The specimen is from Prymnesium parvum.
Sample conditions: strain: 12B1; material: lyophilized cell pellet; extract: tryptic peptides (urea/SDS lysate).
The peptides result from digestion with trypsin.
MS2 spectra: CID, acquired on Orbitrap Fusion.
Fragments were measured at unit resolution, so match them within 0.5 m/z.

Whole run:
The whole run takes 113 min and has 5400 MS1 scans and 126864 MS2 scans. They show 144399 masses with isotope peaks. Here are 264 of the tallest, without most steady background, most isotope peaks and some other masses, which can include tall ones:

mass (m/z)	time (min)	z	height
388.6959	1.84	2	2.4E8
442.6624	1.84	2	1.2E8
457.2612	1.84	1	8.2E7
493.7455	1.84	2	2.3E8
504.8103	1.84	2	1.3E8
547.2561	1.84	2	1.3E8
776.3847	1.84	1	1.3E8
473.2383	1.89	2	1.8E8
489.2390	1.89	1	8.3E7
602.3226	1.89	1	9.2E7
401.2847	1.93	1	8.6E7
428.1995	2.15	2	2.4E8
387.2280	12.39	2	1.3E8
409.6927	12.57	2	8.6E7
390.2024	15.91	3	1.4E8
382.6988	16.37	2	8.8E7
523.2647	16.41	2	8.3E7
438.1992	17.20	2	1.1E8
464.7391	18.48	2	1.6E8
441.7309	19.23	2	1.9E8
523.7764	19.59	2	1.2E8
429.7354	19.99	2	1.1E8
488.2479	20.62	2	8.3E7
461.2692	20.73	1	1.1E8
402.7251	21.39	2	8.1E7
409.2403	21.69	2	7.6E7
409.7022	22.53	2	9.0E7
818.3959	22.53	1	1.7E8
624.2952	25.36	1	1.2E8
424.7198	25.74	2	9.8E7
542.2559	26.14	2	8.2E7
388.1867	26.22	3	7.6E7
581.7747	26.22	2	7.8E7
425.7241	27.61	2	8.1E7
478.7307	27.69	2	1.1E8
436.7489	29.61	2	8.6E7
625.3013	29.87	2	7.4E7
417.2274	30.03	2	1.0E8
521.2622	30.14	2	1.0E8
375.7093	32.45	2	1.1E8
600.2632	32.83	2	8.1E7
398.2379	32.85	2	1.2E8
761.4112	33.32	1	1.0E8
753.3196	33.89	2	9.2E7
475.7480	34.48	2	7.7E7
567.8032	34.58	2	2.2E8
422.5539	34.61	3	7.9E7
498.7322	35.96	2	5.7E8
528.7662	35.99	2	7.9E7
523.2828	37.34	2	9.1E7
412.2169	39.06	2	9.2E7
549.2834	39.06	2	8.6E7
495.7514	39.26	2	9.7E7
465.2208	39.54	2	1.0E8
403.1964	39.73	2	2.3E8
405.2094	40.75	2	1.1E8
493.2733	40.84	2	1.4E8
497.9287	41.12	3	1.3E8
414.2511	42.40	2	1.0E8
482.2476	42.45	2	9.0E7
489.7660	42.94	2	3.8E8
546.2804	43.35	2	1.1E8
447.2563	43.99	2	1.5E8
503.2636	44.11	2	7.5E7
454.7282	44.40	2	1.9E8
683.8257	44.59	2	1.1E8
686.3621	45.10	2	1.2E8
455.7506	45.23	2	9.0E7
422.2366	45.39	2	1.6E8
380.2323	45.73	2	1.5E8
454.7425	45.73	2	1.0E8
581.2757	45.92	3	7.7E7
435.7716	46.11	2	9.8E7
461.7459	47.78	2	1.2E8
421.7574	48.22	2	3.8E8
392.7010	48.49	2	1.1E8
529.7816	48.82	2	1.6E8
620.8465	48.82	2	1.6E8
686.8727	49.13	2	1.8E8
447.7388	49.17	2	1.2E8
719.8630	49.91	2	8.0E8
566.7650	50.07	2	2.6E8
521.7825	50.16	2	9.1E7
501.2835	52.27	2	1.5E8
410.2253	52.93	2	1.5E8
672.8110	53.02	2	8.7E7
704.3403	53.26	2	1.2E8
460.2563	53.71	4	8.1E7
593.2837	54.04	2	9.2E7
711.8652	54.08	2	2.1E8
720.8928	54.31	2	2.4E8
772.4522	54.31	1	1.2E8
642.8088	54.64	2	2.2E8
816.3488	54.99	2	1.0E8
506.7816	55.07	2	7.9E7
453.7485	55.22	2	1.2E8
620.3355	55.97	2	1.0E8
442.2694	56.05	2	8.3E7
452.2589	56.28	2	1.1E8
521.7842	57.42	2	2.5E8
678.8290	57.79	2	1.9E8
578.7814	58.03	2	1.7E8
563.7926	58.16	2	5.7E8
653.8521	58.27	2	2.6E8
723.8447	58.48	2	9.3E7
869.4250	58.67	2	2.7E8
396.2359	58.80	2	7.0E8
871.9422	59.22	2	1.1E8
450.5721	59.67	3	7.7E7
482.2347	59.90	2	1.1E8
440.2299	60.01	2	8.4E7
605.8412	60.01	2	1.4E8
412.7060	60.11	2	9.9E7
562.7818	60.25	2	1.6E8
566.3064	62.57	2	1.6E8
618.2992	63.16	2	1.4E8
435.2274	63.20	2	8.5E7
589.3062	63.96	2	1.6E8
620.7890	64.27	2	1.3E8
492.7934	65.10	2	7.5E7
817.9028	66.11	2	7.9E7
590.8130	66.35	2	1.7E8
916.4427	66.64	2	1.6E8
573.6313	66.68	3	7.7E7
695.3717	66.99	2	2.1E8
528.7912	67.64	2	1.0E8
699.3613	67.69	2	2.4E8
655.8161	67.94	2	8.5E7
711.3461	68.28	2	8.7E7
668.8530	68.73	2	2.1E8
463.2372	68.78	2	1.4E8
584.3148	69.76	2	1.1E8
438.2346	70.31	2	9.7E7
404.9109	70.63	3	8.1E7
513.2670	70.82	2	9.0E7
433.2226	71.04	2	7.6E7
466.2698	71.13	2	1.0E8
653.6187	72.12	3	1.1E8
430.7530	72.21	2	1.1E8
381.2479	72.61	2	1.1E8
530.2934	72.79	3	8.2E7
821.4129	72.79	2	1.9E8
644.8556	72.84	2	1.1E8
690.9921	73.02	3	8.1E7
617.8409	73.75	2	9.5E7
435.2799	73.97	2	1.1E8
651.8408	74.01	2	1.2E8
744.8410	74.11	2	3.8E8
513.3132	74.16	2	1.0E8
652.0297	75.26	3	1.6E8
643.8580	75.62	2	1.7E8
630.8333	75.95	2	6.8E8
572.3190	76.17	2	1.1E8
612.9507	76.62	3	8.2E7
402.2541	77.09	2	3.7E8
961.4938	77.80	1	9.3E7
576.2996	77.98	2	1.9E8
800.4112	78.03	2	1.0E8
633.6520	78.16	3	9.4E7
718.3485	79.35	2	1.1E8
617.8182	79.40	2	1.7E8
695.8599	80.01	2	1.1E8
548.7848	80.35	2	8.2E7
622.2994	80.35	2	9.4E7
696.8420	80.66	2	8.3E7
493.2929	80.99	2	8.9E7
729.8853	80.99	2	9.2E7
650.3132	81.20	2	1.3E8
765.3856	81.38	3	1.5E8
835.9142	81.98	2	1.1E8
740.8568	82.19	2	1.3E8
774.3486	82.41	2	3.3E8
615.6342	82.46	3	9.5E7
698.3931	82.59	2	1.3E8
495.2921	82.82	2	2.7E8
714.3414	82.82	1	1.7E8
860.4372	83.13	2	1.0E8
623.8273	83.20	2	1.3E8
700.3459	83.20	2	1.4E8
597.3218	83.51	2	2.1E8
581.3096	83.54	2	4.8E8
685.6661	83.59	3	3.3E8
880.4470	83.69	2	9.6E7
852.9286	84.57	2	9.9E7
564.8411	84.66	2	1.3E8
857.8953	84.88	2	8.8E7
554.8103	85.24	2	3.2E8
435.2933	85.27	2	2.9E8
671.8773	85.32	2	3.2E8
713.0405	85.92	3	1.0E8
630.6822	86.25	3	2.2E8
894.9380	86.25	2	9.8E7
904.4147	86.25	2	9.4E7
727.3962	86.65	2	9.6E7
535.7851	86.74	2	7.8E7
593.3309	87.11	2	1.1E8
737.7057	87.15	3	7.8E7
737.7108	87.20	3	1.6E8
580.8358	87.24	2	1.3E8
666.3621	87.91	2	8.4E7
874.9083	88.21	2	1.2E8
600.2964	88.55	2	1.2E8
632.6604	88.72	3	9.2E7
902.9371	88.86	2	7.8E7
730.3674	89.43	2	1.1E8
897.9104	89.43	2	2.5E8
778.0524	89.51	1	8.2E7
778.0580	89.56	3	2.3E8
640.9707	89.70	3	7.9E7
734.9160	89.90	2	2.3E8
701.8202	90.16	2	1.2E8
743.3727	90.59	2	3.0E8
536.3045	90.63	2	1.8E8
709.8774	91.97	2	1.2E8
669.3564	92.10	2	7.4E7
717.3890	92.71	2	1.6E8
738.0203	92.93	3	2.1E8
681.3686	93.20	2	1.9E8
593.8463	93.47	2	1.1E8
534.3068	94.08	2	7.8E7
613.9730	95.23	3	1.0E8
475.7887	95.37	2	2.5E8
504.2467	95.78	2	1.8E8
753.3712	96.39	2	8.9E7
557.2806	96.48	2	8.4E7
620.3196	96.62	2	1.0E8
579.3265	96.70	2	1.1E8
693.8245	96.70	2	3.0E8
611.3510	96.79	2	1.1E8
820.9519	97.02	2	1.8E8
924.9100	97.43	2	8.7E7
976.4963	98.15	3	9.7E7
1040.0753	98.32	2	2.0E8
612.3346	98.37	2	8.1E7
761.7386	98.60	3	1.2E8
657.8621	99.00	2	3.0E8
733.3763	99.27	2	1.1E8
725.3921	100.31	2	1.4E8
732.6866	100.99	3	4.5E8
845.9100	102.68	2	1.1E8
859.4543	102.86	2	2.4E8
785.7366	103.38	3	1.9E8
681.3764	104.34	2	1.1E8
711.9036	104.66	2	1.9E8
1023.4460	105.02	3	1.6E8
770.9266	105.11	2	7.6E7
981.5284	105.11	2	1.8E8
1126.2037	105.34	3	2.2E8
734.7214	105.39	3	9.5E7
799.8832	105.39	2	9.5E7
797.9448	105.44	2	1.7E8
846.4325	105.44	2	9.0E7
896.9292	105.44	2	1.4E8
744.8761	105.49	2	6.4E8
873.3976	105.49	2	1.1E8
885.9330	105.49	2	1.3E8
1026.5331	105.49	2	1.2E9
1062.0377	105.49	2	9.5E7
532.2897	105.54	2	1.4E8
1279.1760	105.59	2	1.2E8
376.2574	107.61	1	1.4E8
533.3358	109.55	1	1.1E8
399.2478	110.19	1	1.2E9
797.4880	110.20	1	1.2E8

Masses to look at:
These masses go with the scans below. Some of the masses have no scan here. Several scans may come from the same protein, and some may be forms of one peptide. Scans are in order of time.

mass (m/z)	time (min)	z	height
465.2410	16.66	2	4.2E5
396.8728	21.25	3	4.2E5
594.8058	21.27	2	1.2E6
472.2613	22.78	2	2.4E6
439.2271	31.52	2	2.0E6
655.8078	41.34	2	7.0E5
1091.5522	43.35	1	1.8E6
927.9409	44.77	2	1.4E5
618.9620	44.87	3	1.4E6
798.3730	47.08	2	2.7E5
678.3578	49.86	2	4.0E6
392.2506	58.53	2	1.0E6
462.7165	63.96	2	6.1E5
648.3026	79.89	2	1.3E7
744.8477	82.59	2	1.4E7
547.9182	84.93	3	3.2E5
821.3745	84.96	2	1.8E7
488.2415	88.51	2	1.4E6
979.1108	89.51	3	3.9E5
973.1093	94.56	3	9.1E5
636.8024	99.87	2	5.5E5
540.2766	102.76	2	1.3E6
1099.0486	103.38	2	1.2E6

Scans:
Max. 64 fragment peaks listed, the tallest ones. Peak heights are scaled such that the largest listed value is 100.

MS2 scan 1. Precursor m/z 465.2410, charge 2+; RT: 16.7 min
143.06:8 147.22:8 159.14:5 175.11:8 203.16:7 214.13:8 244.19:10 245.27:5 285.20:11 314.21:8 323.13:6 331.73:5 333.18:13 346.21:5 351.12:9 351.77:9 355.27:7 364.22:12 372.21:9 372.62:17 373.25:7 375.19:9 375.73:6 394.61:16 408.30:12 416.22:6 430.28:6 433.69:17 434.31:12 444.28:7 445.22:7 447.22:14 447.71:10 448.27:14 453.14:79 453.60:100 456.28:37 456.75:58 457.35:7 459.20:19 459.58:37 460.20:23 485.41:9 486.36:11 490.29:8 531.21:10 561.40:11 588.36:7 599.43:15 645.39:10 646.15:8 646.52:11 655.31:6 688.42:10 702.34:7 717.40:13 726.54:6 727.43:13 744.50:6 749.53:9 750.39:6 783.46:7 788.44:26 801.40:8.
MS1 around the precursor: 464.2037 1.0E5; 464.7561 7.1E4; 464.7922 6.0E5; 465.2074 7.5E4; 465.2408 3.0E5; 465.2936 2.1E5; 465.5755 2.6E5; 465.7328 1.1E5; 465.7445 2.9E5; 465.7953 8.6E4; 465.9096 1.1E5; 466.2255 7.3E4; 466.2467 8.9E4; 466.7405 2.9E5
Peptide: RAGGGTPDAK (0.99)
Protein: non-specific serine/threonine protein kinase (AB1Y20_004421, A0AB34J080)
Assigned peaks: 147.22 -> y1 | 285.20 -> b3 | 323.13 -> y7++ | 333.18 -> y3 | 351.77 -> y8++ | 430.28 -> y4 | 456.28 -> prec-H2O++ | 531.21 -> y5 | 588.36 -> y6 | 645.39 -> y7 | 702.34 -> y8 | 783.46 -> b9

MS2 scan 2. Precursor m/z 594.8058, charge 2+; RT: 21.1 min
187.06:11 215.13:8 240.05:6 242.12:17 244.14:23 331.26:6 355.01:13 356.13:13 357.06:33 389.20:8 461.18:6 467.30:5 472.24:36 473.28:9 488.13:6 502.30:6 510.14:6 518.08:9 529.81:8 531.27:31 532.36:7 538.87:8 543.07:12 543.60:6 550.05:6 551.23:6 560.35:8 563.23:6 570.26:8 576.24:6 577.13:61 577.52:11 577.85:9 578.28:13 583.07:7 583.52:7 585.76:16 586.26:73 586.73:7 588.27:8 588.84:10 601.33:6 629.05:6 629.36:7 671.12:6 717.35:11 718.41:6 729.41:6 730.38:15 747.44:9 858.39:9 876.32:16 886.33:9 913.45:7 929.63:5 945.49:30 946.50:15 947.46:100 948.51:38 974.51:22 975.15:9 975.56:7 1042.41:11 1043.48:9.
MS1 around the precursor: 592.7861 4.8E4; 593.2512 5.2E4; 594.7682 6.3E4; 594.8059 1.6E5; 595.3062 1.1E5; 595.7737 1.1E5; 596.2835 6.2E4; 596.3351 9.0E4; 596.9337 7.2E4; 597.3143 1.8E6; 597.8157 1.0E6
Peptide: LKAENDELEK (0.99)
Protein: Uncharacterized protein (AB1Y20_004048, A0AB34J6B8)
Assigned peaks: 242.12 -> b2 | 389.20 -> y3 | 518.08 -> y4 | 585.76 -> prec-H2O++ | 671.12 -> b6 | 729.41 -> y6-H2O | 747.44 -> y6 | 858.39 -> y7-H2O | 876.32 -> y7 | 913.45 -> b8 | 947.46 -> y8 | 948.51 -> y8 M+1 | 1042.41 -> b9 | 1043.48 -> b9 M+1

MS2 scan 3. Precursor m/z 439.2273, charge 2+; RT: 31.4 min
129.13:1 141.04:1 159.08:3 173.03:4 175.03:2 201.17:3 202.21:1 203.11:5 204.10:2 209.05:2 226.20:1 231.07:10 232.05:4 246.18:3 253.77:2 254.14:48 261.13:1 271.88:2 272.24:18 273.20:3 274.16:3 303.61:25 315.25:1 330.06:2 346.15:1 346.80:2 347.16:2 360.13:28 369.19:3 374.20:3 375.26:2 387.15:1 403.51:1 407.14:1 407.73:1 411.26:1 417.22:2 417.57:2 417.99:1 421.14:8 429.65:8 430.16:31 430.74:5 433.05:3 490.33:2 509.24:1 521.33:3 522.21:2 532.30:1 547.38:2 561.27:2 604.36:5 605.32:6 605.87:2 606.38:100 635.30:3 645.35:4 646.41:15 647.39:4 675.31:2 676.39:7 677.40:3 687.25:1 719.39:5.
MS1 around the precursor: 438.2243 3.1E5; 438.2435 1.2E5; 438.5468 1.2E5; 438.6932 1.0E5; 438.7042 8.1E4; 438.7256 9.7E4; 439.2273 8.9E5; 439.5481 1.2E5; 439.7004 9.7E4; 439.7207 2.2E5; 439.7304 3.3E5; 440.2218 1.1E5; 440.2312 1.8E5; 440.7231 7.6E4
Peptide: GTLPYNGR (0.99)
Protein: CHK kinase-like domain-containing protein (AB1Y20_002776, A0AB34JC41)
Assigned peaks: 159.08 -> b2 | 254.14 -> b3-H2O | 272.24 -> b3 | 303.61 -> y5++ | 360.13 -> y6++ | 369.19 -> b4 | 430.16 -> prec-H2O++ | 606.38 -> y5 | 646.41 -> b6 | 647.39 -> b6 M+1 | 719.39 -> y6

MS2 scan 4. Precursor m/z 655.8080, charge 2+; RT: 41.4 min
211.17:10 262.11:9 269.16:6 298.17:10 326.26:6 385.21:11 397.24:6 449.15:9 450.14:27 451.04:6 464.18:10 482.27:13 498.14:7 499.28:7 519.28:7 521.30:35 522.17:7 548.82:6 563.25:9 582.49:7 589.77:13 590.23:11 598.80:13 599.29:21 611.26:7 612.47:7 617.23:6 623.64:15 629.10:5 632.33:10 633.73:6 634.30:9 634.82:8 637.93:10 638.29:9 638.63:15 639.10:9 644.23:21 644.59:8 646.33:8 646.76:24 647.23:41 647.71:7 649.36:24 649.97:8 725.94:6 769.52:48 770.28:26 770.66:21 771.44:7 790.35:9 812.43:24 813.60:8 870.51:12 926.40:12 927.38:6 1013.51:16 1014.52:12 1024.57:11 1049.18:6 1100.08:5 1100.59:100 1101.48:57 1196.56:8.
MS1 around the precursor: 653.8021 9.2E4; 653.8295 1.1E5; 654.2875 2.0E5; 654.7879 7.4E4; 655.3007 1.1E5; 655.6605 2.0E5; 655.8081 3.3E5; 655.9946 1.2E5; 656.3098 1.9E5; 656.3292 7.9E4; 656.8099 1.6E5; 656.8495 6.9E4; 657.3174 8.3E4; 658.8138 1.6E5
Peptide: PISSNYQAGMSR (0.99)
Protein: CHK kinase-like domain-containing protein (AB1Y20_002776, A0AB34JC41)
Assigned peaks: 211.17 -> b2 | 262.11 -> y2 | 298.17 -> b3 | 385.21 -> b4 | 450.14 -> y4 | 451.04 -> y4 M+1 | 482.27 -> b5-NH3 | 499.28 -> b5 | 521.30 -> y5 | 522.17 -> y5 M+1 | 632.33 -> y6-NH3 | 647.23 -> prec-H2O++ | 649.36 -> y6 | 790.35 -> b7 | 812.43 -> y7 | 813.60 -> y7 M+1 | 926.40 -> y8 | 927.38 -> y8 M+1 | 1013.51 -> y9 | 1014.52 -> y9 M+1 | 1100.59 -> y10 | 1101.48 -> y10 M+1 | 1196.56 -> y11-NH3

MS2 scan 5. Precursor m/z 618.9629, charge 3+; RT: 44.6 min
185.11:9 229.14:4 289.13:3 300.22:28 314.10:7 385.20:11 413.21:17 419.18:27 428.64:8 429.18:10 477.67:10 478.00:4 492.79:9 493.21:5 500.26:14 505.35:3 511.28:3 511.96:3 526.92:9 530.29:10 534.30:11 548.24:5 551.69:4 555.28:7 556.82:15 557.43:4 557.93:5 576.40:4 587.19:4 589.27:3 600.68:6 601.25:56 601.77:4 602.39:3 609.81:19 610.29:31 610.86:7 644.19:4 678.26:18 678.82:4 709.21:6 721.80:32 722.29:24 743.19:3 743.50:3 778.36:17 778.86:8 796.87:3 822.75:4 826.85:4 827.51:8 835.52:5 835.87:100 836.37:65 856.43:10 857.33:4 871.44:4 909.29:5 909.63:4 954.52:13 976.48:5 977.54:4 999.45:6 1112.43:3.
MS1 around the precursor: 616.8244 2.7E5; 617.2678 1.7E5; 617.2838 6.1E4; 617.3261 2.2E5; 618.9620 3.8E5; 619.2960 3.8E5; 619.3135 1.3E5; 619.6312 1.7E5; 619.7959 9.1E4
Peptide: AIDLSQDQKPDNPEER (0.99)
Protein: PPM-type phosphatase domain-containing protein (AB1Y20_020977, A0AB34JK03)
Assigned peaks: 185.11 -> b2 | 300.22 -> b3 | 385.20 -> a4 | 413.21 -> b4 | 429.18 -> y7++ | 492.79 -> y8++ | 500.26 -> b5 or b9++ | 530.29 -> y4 | 556.82 -> y9++ | 610.29 -> b6-H2O | 678.26 -> y11++ | 721.80 -> y12++ | 743.50 -> b7 | 778.36 -> y13++ | 835.87 -> y14++ | 856.43 -> y7 | 857.33 -> y7 M+1 | 871.44 -> b8 | 999.45 -> b9

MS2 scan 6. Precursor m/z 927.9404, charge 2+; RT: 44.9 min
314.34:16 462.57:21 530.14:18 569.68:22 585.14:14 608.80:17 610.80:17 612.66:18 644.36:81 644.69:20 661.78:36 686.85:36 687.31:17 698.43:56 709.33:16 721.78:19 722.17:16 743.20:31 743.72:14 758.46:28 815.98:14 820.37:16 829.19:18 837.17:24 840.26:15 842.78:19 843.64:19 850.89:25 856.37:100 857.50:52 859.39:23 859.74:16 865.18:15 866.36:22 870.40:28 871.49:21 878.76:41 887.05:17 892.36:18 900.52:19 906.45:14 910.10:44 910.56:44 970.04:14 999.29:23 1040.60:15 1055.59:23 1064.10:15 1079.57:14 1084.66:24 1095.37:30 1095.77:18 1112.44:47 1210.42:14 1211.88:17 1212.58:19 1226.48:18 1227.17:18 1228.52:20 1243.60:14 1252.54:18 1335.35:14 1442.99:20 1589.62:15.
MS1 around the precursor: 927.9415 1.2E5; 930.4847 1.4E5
Same neutral mass as scan 5, in a different charge state and at about the same time. Recurring here: that scan's b7, y4, y7 and y12++.
Peptide: AIDLSQDQKPDNPEER (0.99)
Protein: PPM-type phosphatase domain-containing protein (AB1Y20_020977, A0AB34JK03)
Assigned peaks: 530.14 -> y4 | 644.36 -> y5 | 721.78 -> y12++ | 743.20 -> b7 | 856.37 -> y7 | 857.50 -> y7 M+1 | 892.36 -> y15++ | 1079.57 -> b10-NH3 | 1112.44 -> y9

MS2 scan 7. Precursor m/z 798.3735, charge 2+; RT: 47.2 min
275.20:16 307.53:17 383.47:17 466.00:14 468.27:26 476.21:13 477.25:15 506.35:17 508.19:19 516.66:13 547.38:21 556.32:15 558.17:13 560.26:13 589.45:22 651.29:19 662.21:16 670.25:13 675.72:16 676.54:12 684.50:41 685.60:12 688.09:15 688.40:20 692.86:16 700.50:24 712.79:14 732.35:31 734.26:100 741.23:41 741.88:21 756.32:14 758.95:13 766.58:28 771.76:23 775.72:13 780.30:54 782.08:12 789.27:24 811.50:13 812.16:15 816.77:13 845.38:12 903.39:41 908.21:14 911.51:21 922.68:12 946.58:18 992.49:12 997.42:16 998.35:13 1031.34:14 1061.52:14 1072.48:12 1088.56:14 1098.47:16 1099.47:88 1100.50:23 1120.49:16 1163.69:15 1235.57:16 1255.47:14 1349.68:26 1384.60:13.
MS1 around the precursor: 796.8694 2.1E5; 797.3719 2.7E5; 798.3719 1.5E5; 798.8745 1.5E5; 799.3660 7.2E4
Peptide: VM[+15.9949]NFGQSQVANEAGK (0.99)
Protein: Uncharacterized protein (AB1Y20_004048, A0AB34J6B8)
Assigned peaks: 275.20 -> y3 | 508.19 -> b4 | 688.40 -> y7 | 780.30 -> b7 | 789.27 -> prec-H2O++ | 903.39 -> y9 | 1061.52 -> b10-NH3 | 1088.56 -> y11 | 1235.57 -> y12 | 1349.68 -> y13

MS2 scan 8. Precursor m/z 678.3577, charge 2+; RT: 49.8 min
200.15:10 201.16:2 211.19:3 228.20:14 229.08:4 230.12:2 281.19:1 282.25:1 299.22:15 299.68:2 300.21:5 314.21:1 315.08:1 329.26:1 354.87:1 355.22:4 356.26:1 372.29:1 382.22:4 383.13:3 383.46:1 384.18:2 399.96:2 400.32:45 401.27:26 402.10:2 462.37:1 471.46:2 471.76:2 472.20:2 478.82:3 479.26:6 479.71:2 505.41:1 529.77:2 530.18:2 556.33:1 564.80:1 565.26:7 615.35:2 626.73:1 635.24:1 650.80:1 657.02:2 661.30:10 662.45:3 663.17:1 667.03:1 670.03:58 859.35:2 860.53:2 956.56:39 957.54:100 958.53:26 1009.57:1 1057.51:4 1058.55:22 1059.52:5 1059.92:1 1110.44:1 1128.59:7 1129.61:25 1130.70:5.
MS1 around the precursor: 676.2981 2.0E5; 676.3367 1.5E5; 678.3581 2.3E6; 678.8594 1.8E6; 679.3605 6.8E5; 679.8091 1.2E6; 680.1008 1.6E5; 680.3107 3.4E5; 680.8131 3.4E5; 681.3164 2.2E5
Peptide: NIATPPTGDQITK (0.90)
Protein: CHK kinase-like domain-containing protein (AB1Y20_002776, A0AB34JC41)
Assigned peaks: 200.15 -> a2 | 211.19 -> b2-NH3 | 228.20 -> b2 | 299.22 -> b3 | 382.22 -> b4-H2O | 400.32 -> b4 | 478.82 -> y9++ | 479.26 -> b5-H2O | 661.30 -> y6 | 662.45 -> y6 M+1 | 956.56 -> y9 | 1057.51 -> y10 | 1128.59 -> y11

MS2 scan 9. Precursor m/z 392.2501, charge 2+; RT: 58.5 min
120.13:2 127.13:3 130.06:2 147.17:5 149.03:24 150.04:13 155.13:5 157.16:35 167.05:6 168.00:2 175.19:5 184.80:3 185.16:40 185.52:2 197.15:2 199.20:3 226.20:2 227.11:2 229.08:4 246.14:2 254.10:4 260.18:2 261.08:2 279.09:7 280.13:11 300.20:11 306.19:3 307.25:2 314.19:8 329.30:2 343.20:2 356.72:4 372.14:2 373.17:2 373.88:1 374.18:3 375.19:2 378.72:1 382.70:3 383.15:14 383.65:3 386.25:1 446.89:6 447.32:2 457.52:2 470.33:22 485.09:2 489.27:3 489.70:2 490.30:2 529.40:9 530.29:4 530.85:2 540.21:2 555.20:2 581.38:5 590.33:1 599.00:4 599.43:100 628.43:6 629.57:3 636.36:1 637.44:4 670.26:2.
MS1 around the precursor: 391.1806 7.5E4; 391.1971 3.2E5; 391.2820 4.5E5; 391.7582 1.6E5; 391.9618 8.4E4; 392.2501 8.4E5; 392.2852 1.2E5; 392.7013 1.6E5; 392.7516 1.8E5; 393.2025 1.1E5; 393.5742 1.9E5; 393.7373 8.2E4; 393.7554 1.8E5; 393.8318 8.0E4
Peptide: ALEPLLK (0.99)
Protein: Protein kinase domain-containing protein (AB1Y20_016196, A0AB34IFN7)
Assigned peaks: 147.17 -> y1 | 157.16 -> a2 | 167.05 -> b2-H2O | 185.16 -> b2 | 260.18 -> y2 | 300.20 -> y5++ | 314.19 -> b3 | 383.15 -> prec-H2O++ | 470.33 -> y4 | 581.38 -> y5-H2O | 599.43 -> y5 | 637.44 -> b6

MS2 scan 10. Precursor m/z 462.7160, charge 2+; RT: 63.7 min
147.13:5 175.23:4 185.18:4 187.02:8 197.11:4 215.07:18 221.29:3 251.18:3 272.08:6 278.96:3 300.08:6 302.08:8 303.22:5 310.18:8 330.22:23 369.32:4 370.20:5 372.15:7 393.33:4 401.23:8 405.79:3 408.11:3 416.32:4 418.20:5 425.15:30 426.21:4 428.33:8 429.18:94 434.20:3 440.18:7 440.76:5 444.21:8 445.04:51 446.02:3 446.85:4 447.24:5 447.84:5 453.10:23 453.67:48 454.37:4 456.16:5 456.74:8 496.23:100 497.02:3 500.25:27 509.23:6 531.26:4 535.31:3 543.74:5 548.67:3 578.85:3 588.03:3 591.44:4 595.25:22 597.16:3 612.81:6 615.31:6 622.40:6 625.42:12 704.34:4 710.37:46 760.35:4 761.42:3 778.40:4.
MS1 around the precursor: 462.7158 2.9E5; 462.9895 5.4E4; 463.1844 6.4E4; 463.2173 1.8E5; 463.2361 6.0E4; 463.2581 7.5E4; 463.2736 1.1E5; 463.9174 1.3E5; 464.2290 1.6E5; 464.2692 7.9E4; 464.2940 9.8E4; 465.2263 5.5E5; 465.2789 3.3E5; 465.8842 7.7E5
Peptide: none found

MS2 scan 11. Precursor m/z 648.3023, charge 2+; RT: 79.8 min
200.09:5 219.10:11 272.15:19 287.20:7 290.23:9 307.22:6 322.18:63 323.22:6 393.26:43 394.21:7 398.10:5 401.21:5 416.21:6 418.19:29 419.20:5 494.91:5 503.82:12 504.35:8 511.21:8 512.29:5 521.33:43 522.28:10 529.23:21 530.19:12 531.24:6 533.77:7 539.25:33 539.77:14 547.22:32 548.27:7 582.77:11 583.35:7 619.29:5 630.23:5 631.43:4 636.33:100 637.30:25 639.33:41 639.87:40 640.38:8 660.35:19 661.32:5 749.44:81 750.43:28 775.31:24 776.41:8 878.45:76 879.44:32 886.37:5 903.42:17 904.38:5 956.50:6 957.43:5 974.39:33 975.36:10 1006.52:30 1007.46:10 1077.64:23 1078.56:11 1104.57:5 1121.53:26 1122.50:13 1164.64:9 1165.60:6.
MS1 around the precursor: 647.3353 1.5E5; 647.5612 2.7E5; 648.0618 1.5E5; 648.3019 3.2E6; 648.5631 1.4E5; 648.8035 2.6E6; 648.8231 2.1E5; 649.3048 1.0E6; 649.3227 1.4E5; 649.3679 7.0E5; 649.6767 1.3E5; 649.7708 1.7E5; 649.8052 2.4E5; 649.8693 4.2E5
Peptide: MSAQELDQAFR (0.99)
Protein: START domain-containing protein (AB1Y20_020435, A0AB34JXC6)
Assigned peaks: 219.10 -> b2 | 272.15 -> b3-H2O | 290.23 -> b3 | 322.18 -> y2 | 393.26 -> y3 | 394.21 -> y3 M+1 | 401.21 -> b4-NH3 | 418.19 -> b4 | 419.20 -> b4 M+1 | 503.82 -> y8++ | 521.33 -> y4 | 522.28 -> y4 M+1 | 529.23 -> b5-H2O | 539.25 -> y9++ | 547.22 -> b5 | 548.27 -> b5 M+1 | 582.77 -> y10++ | 619.29 -> y5-NH3 | 636.33 -> y5 | 637.30 -> y5 M+1 | 639.33 -> prec-H2O++ | 660.35 -> b6 | 661.32 -> b6 M+1 | 749.44 -> y6 | 750.43 -> y6 M+1 | 775.31 -> b7 | 776.41 -> b7 M+1 | 878.45 -> y7 | 879.44 -> y7 M+1 | 886.37 -> b8-NH3 | 903.42 -> b8 | 904.38 -> b8 M+1 | 956.50 -> b9-H2O | 974.39 -> b9 | 975.36 -> b9 M+1 | 1006.52 -> y8 | 1007.46 -> y8 M+1 | 1077.64 -> y9 | 1078.56 -> y9 M+1 | 1104.57 -> b10-NH3 | 1121.53 -> b10 | 1122.50 -> b10 M+1 | 1164.64 -> y10 | 1165.60 -> y10 M+1

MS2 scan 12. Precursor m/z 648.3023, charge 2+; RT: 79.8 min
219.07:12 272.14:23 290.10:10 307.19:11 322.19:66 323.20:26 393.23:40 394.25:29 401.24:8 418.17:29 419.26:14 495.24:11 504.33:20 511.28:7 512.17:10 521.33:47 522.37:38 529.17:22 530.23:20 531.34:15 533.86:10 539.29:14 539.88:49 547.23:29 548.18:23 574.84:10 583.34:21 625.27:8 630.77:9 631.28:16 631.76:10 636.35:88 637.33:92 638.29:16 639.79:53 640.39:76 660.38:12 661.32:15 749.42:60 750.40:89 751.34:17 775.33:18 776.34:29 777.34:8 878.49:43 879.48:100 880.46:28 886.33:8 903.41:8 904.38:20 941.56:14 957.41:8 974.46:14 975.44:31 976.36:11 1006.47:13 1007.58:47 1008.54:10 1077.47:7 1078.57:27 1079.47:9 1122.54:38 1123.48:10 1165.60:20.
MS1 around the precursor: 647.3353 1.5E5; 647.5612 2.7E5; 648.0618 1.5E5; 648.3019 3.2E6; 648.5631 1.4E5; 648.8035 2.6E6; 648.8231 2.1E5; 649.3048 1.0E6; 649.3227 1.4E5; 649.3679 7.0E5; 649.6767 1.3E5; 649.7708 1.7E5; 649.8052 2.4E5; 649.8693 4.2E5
The same precursor as scan 11 and at about the same time. The peaks in common include that scan's y3, y4, y5, y6, y7, y8, y9 and y9++.
Peptide: MSAQELDQAFR (0.99)
Protein: START domain-containing protein (AB1Y20_020435, A0AB34JXC6)
Assigned peaks: 219.07 -> b2 | 272.14 -> b3-H2O | 290.10 -> b3 | 322.19 -> y2 | 393.23 -> y3 | 401.24 -> b4-NH3 | 418.17 -> b4 | 521.33 -> y4 | 529.17 -> b5-H2O | 539.29 -> y9++ | 547.23 -> b5 | 636.35 -> y5 | 639.79 -> prec-H2O++ | 660.38 -> b6 | 749.42 -> y6 | 775.33 -> b7 | 878.49 -> y7 | 886.33 -> b8-NH3 | 903.41 -> b8 | 957.41 -> b9-NH3 | 974.46 -> b9 | 1006.47 -> y8 | 1077.47 -> y9

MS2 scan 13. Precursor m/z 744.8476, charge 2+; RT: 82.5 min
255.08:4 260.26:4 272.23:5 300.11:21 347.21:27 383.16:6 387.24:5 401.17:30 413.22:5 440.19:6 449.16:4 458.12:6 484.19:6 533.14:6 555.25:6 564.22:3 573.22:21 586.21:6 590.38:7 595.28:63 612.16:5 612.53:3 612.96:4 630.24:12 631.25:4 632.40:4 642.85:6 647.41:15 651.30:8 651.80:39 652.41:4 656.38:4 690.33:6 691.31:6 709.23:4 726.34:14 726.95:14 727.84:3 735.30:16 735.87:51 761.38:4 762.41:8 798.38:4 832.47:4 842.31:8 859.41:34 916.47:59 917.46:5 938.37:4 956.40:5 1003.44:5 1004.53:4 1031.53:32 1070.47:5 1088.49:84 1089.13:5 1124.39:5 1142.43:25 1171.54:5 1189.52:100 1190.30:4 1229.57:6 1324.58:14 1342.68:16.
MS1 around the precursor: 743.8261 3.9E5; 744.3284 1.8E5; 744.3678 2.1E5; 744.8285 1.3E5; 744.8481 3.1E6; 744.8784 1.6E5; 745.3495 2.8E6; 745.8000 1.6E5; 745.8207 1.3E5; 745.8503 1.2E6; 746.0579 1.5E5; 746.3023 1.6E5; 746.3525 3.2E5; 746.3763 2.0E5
Peptide: DAITGDGPDGGWSIK (0.99)
Protein: START domain-containing protein (AB1Y20_020435, A0AB34JXC6)
Assigned peaks: 260.26 -> y2 | 272.23 -> a3 | 300.11 -> b3 | 347.21 -> y3 | 383.16 -> b4-H2O | 401.17 -> b4 | 440.19 -> b5-H2O | 458.12 -> b5 | 533.14 -> y4 | 555.25 -> b6-H2O | 573.22 -> b6 | 590.38 -> y5 | 595.28 -> y12++ | 612.16 -> b7-H2O | 630.24 -> b7 | 631.25 -> b7 M+1 | 647.41 -> y6 | 651.80 -> y13++ | 709.23 -> b8-H2O | 735.87 -> prec-H2O++ | 762.41 -> y7 | 842.31 -> b9 | 859.41 -> y8 | 916.47 -> y9 | 917.46 -> y9 M+1 | 938.37 -> b11-H2O | 956.40 -> b11 | 1031.53 -> y10 | 1070.47 -> y11-H2O | 1088.49 -> y11 | 1124.39 -> b12-H2O | 1142.43 -> b12 | 1171.54 -> y12-H2O | 1189.52 -> y12 | 1229.57 -> b13 | 1324.58 -> b14-H2O | 1342.68 -> b14

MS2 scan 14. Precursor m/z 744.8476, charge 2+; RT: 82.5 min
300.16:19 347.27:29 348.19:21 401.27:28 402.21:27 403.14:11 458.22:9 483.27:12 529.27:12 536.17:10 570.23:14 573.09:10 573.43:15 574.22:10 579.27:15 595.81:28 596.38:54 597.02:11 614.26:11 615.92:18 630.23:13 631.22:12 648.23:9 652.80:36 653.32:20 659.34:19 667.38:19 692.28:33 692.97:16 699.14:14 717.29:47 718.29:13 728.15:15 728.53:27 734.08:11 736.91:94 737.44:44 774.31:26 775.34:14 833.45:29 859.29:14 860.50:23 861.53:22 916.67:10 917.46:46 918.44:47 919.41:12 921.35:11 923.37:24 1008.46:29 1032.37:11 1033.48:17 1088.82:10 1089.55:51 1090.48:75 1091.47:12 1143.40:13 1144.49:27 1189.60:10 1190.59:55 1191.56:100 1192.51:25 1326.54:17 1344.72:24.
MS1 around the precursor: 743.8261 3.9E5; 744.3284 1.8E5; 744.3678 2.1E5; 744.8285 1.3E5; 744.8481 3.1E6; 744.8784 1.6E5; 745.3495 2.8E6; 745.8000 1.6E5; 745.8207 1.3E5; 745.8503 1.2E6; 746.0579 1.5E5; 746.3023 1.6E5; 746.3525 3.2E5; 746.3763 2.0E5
Same precursor as scan 13 and at about the same time. Shared peaks include that scan's b4, b5, b6, b7, y3, y8, y9 and y12.
Peptide: DAITGDGPDGGWSIK (0.90)
Protein: START domain-containing protein (AB1Y20_020435, A0AB34JXC6)
Assigned peaks: 300.16 -> b3 | 347.27 -> y3 | 401.27 -> b4 | 458.22 -> b5 | 573.09 -> b6 | 630.23 -> b7 | 859.29 -> y8 | 916.67 -> y9 | 1189.60 -> y12

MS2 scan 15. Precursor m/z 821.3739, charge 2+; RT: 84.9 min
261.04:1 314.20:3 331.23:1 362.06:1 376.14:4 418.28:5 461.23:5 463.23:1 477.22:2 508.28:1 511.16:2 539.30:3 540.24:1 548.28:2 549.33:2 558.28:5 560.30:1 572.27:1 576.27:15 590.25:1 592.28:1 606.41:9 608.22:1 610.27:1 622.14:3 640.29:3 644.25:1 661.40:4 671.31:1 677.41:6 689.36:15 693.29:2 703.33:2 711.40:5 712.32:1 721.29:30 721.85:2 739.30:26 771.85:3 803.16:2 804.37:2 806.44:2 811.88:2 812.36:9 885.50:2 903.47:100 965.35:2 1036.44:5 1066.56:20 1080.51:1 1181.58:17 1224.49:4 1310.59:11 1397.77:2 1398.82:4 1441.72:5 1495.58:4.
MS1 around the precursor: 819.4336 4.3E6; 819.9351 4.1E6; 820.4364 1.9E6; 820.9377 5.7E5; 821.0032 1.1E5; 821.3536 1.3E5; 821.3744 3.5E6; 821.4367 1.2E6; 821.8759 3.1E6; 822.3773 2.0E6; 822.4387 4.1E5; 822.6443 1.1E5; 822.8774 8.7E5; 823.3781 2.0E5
Peptide: VTMEDYPEAGMSALK (0.99)
Protein: START domain-containing protein (AB1Y20_020435, A0AB34JXC6)
Assigned peaks: 331.23 -> y3 | 418.28 -> y4 | 461.23 -> b4 | 548.28 -> a5 | 558.28 -> b5-H2O | 576.27 -> b5 | 606.41 -> y6 | 677.41 -> y7 | 711.40 -> a6 | 721.29 -> b6-H2O or y13++ | 739.30 -> b6 | 771.85 -> y14++ | 806.44 -> y8 | 812.36 -> prec-H2O++ | 885.50 -> y9-H2O | 903.47 -> y9 | 965.35 -> b8 | 1036.44 -> b9 | 1066.56 -> y10 | 1181.58 -> y11 | 1224.49 -> b11 | 1310.59 -> y12 | 1441.72 -> y13 | 1495.58 -> b14

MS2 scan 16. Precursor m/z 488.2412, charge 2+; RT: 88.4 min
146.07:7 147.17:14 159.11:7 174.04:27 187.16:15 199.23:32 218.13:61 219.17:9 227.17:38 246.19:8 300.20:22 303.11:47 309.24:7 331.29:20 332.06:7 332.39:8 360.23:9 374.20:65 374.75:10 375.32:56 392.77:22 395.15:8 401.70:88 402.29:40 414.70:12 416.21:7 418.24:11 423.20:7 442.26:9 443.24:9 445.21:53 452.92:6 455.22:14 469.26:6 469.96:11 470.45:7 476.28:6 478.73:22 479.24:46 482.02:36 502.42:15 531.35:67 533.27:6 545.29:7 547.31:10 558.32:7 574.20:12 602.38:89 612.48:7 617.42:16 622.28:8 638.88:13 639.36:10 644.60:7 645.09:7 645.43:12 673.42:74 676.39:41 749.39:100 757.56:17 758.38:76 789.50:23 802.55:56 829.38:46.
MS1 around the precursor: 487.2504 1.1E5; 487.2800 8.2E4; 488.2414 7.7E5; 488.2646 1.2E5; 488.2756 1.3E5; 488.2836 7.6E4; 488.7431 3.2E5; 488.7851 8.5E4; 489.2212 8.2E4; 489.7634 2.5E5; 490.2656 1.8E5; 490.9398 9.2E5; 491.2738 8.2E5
Peptide: [+42.0106]-MEAAEALAK (0.99)
Protein: Uncharacterized protein (AB1Y20_004048, A0AB34J6B8)
Assigned peaks: 146.07 -> a1 | 147.17 -> y1 | 174.04 -> b1 | 218.13 -> y2 | 303.11 -> b2 | 331.29 -> y3 | 374.20 -> b3 | 401.70 -> y8++ | 402.29 -> y4 | 445.21 -> b4 | 479.24 -> prec-H2O++ | 531.35 -> y5 | 574.20 -> b5 | 602.38 -> y6 | 673.42 -> y7 | 758.38 -> b7 | 802.55 -> y8 | 829.38 -> b8

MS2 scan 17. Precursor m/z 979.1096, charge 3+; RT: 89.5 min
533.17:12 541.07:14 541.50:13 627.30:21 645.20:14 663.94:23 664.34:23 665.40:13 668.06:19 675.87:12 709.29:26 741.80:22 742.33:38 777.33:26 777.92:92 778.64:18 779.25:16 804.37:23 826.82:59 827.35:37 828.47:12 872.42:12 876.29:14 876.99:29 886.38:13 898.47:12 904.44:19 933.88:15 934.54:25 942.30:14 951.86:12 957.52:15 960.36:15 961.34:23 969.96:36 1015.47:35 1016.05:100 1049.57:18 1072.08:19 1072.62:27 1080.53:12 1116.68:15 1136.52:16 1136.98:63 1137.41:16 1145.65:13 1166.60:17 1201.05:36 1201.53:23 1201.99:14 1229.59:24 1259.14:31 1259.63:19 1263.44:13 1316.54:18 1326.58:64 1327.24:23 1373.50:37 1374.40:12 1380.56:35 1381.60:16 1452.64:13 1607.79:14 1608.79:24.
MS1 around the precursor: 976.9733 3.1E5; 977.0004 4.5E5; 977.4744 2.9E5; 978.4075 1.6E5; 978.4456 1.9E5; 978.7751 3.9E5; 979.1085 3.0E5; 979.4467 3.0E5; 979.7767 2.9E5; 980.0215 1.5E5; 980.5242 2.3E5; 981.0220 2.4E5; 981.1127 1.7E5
Peptide: TSDNDEELYDVVARPISSNYQAGM[+15.9949]SR picked at isotope +2 (0.99)
Protein: CHK kinase-like domain-containing protein (AB1Y20_002776, A0AB34JC41)
Assigned peaks: 533.17 -> b5 | 645.20 -> b6-NH3 | 663.94 -> y12++ | 742.33 -> y13++ | 777.33 -> y14++ | 804.37 -> b14++ | 826.82 -> y15++ | 876.29 -> y16++ or a8 | 886.38 -> b8-H2O | 904.44 -> b8 | 933.88 -> y17++ | 942.30 -> y8 | 1015.47 -> y18++ | 1072.08 -> y19++ | 1116.68 -> y10 | 1136.98 -> y20++ | 1201.05 -> y21++ | 1229.59 -> y11 | 1263.44 -> b11-H2O or b23++ | 1326.58 -> y12 | 1373.50 -> y24++ | 1380.56 -> b12 | 1381.60 -> b12 M+1 | 1607.79 -> b14

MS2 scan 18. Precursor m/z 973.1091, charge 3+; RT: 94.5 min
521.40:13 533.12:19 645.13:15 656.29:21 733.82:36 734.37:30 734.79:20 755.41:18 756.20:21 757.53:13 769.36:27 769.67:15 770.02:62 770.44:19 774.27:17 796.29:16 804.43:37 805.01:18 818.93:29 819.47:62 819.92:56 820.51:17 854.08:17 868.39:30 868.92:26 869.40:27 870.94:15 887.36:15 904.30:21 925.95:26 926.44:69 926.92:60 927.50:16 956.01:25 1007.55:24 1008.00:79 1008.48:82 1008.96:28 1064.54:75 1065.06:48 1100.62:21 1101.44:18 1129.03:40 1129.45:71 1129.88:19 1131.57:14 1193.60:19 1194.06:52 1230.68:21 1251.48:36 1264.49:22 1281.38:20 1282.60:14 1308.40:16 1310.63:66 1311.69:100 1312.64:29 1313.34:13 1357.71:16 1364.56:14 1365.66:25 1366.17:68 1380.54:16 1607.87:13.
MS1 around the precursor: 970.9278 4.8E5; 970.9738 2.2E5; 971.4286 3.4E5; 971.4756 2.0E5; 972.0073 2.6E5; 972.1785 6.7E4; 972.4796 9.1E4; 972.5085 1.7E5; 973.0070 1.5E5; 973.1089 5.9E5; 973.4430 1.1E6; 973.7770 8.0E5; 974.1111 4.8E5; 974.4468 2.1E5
Relative to scan 4, the neutral mass is about 1606.70 Da heavier. Recurring here: that scan's y5, y8 and y10.
Peptide: TSDNDEELYDVVARPISSNYQAGMSR (0.99)
Protein: CHK kinase-like domain-containing protein (AB1Y20_002776, A0AB34JC41)
Assigned peaks: 521.40 -> y5 | 533.12 -> b5 | 645.13 -> b6-NH3 | 733.82 -> y13++ | 769.36 -> y14++ | 774.27 -> b7-NH3 | 804.43 -> b14++ | 818.93 -> y15++ | 868.39 -> y16++ | 887.36 -> b8-NH3 | 904.30 -> b8 | 925.95 -> y17++ | 926.44 -> y8 | 1007.55 -> y18++ | 1064.54 -> y19++ | 1100.62 -> y10 | 1101.44 -> y10 M+1 | 1129.03 -> y20++ | 1264.49 -> b11-NH3 | 1281.38 -> b11 | 1310.63 -> y12 | 1380.54 -> b12 | 1607.87 -> b14

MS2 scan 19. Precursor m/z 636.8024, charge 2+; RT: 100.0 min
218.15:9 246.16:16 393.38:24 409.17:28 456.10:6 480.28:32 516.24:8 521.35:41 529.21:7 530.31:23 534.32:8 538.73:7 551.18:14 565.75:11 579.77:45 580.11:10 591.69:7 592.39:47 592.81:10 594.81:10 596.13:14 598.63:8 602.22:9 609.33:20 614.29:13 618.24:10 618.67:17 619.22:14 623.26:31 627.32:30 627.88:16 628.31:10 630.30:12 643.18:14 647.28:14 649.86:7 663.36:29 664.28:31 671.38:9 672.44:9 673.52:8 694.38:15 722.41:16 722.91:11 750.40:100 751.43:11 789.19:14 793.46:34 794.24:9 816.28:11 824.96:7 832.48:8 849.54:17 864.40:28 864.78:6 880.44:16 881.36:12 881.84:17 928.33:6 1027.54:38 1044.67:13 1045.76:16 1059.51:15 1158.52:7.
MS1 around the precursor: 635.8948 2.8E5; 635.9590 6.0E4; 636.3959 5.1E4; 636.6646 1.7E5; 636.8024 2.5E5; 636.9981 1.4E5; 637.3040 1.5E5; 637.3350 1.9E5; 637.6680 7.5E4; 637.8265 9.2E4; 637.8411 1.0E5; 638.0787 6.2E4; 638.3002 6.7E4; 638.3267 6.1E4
Peptide: NMYAALESFAR (0.99)
Protein: Glycosyltransferase family 25 protein (AB1Y20_014833, A0AB34K0Q8)
Assigned peaks: 218.15 -> a2 | 246.16 -> b2 or y2 | 393.38 -> y3 | 409.17 -> b3 | 480.28 -> y4 | 534.32 -> b5-NH3 | 551.18 -> b5 | 579.77 -> y10++ | 609.33 -> y5 | 627.32 -> prec-H2O++ | 647.28 -> b6-NH3 | 664.28 -> b6 | 722.41 -> y6 | 793.46 -> y7 | 864.40 -> y8 | 880.44 -> b8 | 1027.54 -> y9 | 1158.52 -> y10

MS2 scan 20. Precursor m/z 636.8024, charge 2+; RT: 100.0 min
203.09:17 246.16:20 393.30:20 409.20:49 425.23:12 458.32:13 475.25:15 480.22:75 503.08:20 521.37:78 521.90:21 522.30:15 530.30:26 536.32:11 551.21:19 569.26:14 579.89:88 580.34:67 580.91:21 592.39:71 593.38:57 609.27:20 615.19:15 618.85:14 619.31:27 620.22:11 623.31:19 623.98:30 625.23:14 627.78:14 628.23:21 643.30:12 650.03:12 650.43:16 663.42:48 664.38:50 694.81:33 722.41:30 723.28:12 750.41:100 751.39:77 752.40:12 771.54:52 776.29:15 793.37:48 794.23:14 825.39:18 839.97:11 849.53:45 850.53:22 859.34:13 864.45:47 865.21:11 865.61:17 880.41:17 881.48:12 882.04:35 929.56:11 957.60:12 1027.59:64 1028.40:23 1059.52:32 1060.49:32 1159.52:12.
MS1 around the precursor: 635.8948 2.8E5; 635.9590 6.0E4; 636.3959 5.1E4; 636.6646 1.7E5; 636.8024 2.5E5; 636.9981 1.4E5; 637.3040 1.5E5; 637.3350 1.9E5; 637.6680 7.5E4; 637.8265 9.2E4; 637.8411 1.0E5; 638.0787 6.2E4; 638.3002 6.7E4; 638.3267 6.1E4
Same precursor as scan 19 and at about the same time. The peaks in common include that scan's b6, b8, y3, y5, y6, y8, y9 and y10++.
Peptide: NMYAALESFAR (0.99)
Protein: Glycosyltransferase family 25 protein (AB1Y20_014833, A0AB34K0Q8)
Assigned peaks: 246.16 -> b2 or y2 | 393.30 -> y3 | 409.20 -> b3 | 480.22 -> b4 or y4 | 551.21 -> b5 | 579.89 -> y10++ | 609.27 -> y5 | 627.78 -> prec-H2O++ | 664.38 -> b6 | 722.41 -> y6 | 723.28 -> y6 M+1 | 793.37 -> y7 or b7 | 864.45 -> y8 | 880.41 -> b8 | 881.48 -> b8 M+1 | 1027.59 -> y9 | 1028.40 -> y9 M+1

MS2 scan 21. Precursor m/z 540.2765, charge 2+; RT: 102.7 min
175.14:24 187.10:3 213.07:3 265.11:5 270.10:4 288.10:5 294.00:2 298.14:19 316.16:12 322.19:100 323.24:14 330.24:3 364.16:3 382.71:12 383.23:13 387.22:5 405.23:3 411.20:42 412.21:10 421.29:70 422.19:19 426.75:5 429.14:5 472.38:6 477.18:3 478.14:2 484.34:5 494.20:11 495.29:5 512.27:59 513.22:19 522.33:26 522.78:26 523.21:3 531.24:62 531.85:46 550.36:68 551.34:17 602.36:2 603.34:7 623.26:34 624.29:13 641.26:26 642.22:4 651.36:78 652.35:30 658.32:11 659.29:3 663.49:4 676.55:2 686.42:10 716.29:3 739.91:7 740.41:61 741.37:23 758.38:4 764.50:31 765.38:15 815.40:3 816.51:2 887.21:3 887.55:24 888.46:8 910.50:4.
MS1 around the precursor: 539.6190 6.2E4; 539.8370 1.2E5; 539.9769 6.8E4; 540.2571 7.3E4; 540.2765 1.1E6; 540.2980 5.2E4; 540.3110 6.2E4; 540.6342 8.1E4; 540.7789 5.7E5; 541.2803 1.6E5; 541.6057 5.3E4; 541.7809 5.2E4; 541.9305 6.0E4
Peptide: EWLTEVFR (0.99)
Protein: CHK kinase-like domain-containing protein (AB1Y20_002776, A0AB34JC41)
Assigned peaks: 175.14 -> y1 | 288.10 -> a2 | 298.14 -> b2-H2O | 316.16 -> b2 | 322.19 -> y2 | 382.71 -> y6++ | 411.20 -> b3-H2O | 412.21 -> b3-H2O M+1 | 421.29 -> y3 | 422.19 -> y3 M+1 | 429.14 -> b3 | 512.27 -> b4-H2O | 513.22 -> b4-H2O M+1 | 531.24 -> prec-H2O++ | 550.36 -> y4 | 551.34 -> y4 M+1 | 641.26 -> b5-H2O | 642.22 -> b5-H2O M+1 | 651.36 -> y5 | 652.35 -> y5 M+1 | 659.29 -> b5 | 740.41 -> b6-H2O | 741.37 -> b6-H2O M+1 | 758.38 -> b6 | 764.50 -> y6 | 765.38 -> y6 M+1

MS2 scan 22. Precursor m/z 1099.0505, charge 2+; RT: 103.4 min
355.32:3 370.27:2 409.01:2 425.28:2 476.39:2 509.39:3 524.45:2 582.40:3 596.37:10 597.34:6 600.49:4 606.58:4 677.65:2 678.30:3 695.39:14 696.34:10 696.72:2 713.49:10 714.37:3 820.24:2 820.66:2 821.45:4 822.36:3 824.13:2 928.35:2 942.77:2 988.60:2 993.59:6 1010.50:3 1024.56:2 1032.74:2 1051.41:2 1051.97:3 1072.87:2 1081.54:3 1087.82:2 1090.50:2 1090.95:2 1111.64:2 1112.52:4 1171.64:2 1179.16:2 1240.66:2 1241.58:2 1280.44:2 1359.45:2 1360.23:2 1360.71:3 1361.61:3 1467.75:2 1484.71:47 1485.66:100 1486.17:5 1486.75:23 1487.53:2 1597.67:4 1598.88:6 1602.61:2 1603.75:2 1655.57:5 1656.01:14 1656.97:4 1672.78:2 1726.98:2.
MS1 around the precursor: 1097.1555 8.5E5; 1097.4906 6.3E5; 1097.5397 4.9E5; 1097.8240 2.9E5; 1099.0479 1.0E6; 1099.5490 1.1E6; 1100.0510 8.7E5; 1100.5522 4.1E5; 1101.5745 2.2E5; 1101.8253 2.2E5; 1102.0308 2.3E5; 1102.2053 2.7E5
Peptide: LVTASAGLPFETGEEVSSFAGK (0.90)
Protein: Protein kinase domain-containing protein (AB1Y20_016196, A0AB34IFN7)
Assigned peaks: 509.39 -> y5 | 582.40 -> b7-H2O | 596.37 -> y6 | 600.49 -> b7 | 695.39 -> y7 | 713.49 -> b8 | 714.37 -> b8 M+1 | 1010.50 -> y10 | 1240.66 -> y12 | 1241.58 -> y12 M+1 | 1467.75 -> y14-NH3 | 1484.71 -> y14

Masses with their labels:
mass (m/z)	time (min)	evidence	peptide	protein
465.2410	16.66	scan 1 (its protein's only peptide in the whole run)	RAGGGTPDAK	non-specific serine/threonine protein kinase (A0AB34J080) (rests on one peptide)
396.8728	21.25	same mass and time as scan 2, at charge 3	LKAENDELEK	Uncharacterized protein (A0AB34J6B8)
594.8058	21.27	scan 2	LKAENDELEK	Uncharacterized protein (A0AB34J6B8)
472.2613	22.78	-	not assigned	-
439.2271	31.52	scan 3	GTLPYNGR	CHK kinase-like domain-containing protein (A0AB34JC41)
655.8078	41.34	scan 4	PISSNYQAGMSR	CHK kinase-like domain-containing protein (A0AB34JC41)
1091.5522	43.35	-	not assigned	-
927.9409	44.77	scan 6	AIDLSQDQKPDNPEER	PPM-type phosphatase domain-containing protein (A0AB34JK03)
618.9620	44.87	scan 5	AIDLSQDQKPDNPEER	PPM-type phosphatase domain-containing protein (A0AB34JK03)
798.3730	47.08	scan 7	VM[+15.9949]NFGQSQVANEAGK	Uncharacterized protein (A0AB34J6B8)
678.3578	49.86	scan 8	NIATPPTGDQITK	CHK kinase-like domain-containing protein (A0AB34JC41)
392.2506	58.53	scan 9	ALEPLLK	Protein kinase domain-containing protein (A0AB34IFN7)
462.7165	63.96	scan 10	not assigned	-
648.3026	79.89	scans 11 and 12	MSAQELDQAFR	START domain-containing protein (A0AB34JXC6)
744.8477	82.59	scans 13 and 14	DAITGDGPDGGWSIK	START domain-containing protein (A0AB34JXC6)
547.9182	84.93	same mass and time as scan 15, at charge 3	VTMEDYPEAGMSALK	START domain-containing protein (A0AB34JXC6)
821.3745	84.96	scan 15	VTMEDYPEAGMSALK	START domain-containing protein (A0AB34JXC6)
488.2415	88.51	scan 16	[+42.0106]-MEAAEALAK	Uncharacterized protein (A0AB34J6B8)
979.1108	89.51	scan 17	TSDNDEELYDVVARPISSNYQAGM[+15.9949]SR picked at isotope +2	CHK kinase-like domain-containing protein (A0AB34JC41)
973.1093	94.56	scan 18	TSDNDEELYDVVARPISSNYQAGMSR	CHK kinase-like domain-containing protein (A0AB34JC41)
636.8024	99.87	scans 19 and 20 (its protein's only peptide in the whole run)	NMYAALESFAR	Glycosyltransferase family 25 protein (A0AB34K0Q8) (rests on one peptide)
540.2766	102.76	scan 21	EWLTEVFR	CHK kinase-like domain-containing protein (A0AB34JC41)
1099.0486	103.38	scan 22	LVTASAGLPFETGEEVSSFAGK	Protein kinase domain-containing protein (A0AB34IFN7)

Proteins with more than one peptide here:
- Scans 2, 7 and 16: 3 peptides of Uncharacterized protein (AB1Y20_004048, A0AB34J6B8). These scans cover residues 1-19 and 47-61 of its 84 residues.
- Scans 3, 4, 8, 17, 18 and 21: 5 peptides of CHK kinase-like domain-containing protein (AB1Y20_002776, A0AB34JC41). These scans cover residues 21-46, 87-107 and 110-117 of its 511 residues.
- Scans 9 and 22: 2 peptides of Protein kinase domain-containing protein (AB1Y20_016196, A0AB34IFN7). These scans cover residues 19-40 and 342-348 of its 973 residues.
- Scans 11, 12, 13, 14 and 15: 3 peptides of START domain-containing protein (AB1Y20_020435, A0AB34JXC6). These scans cover residues 35-60 and 83-97 of its 106 residues.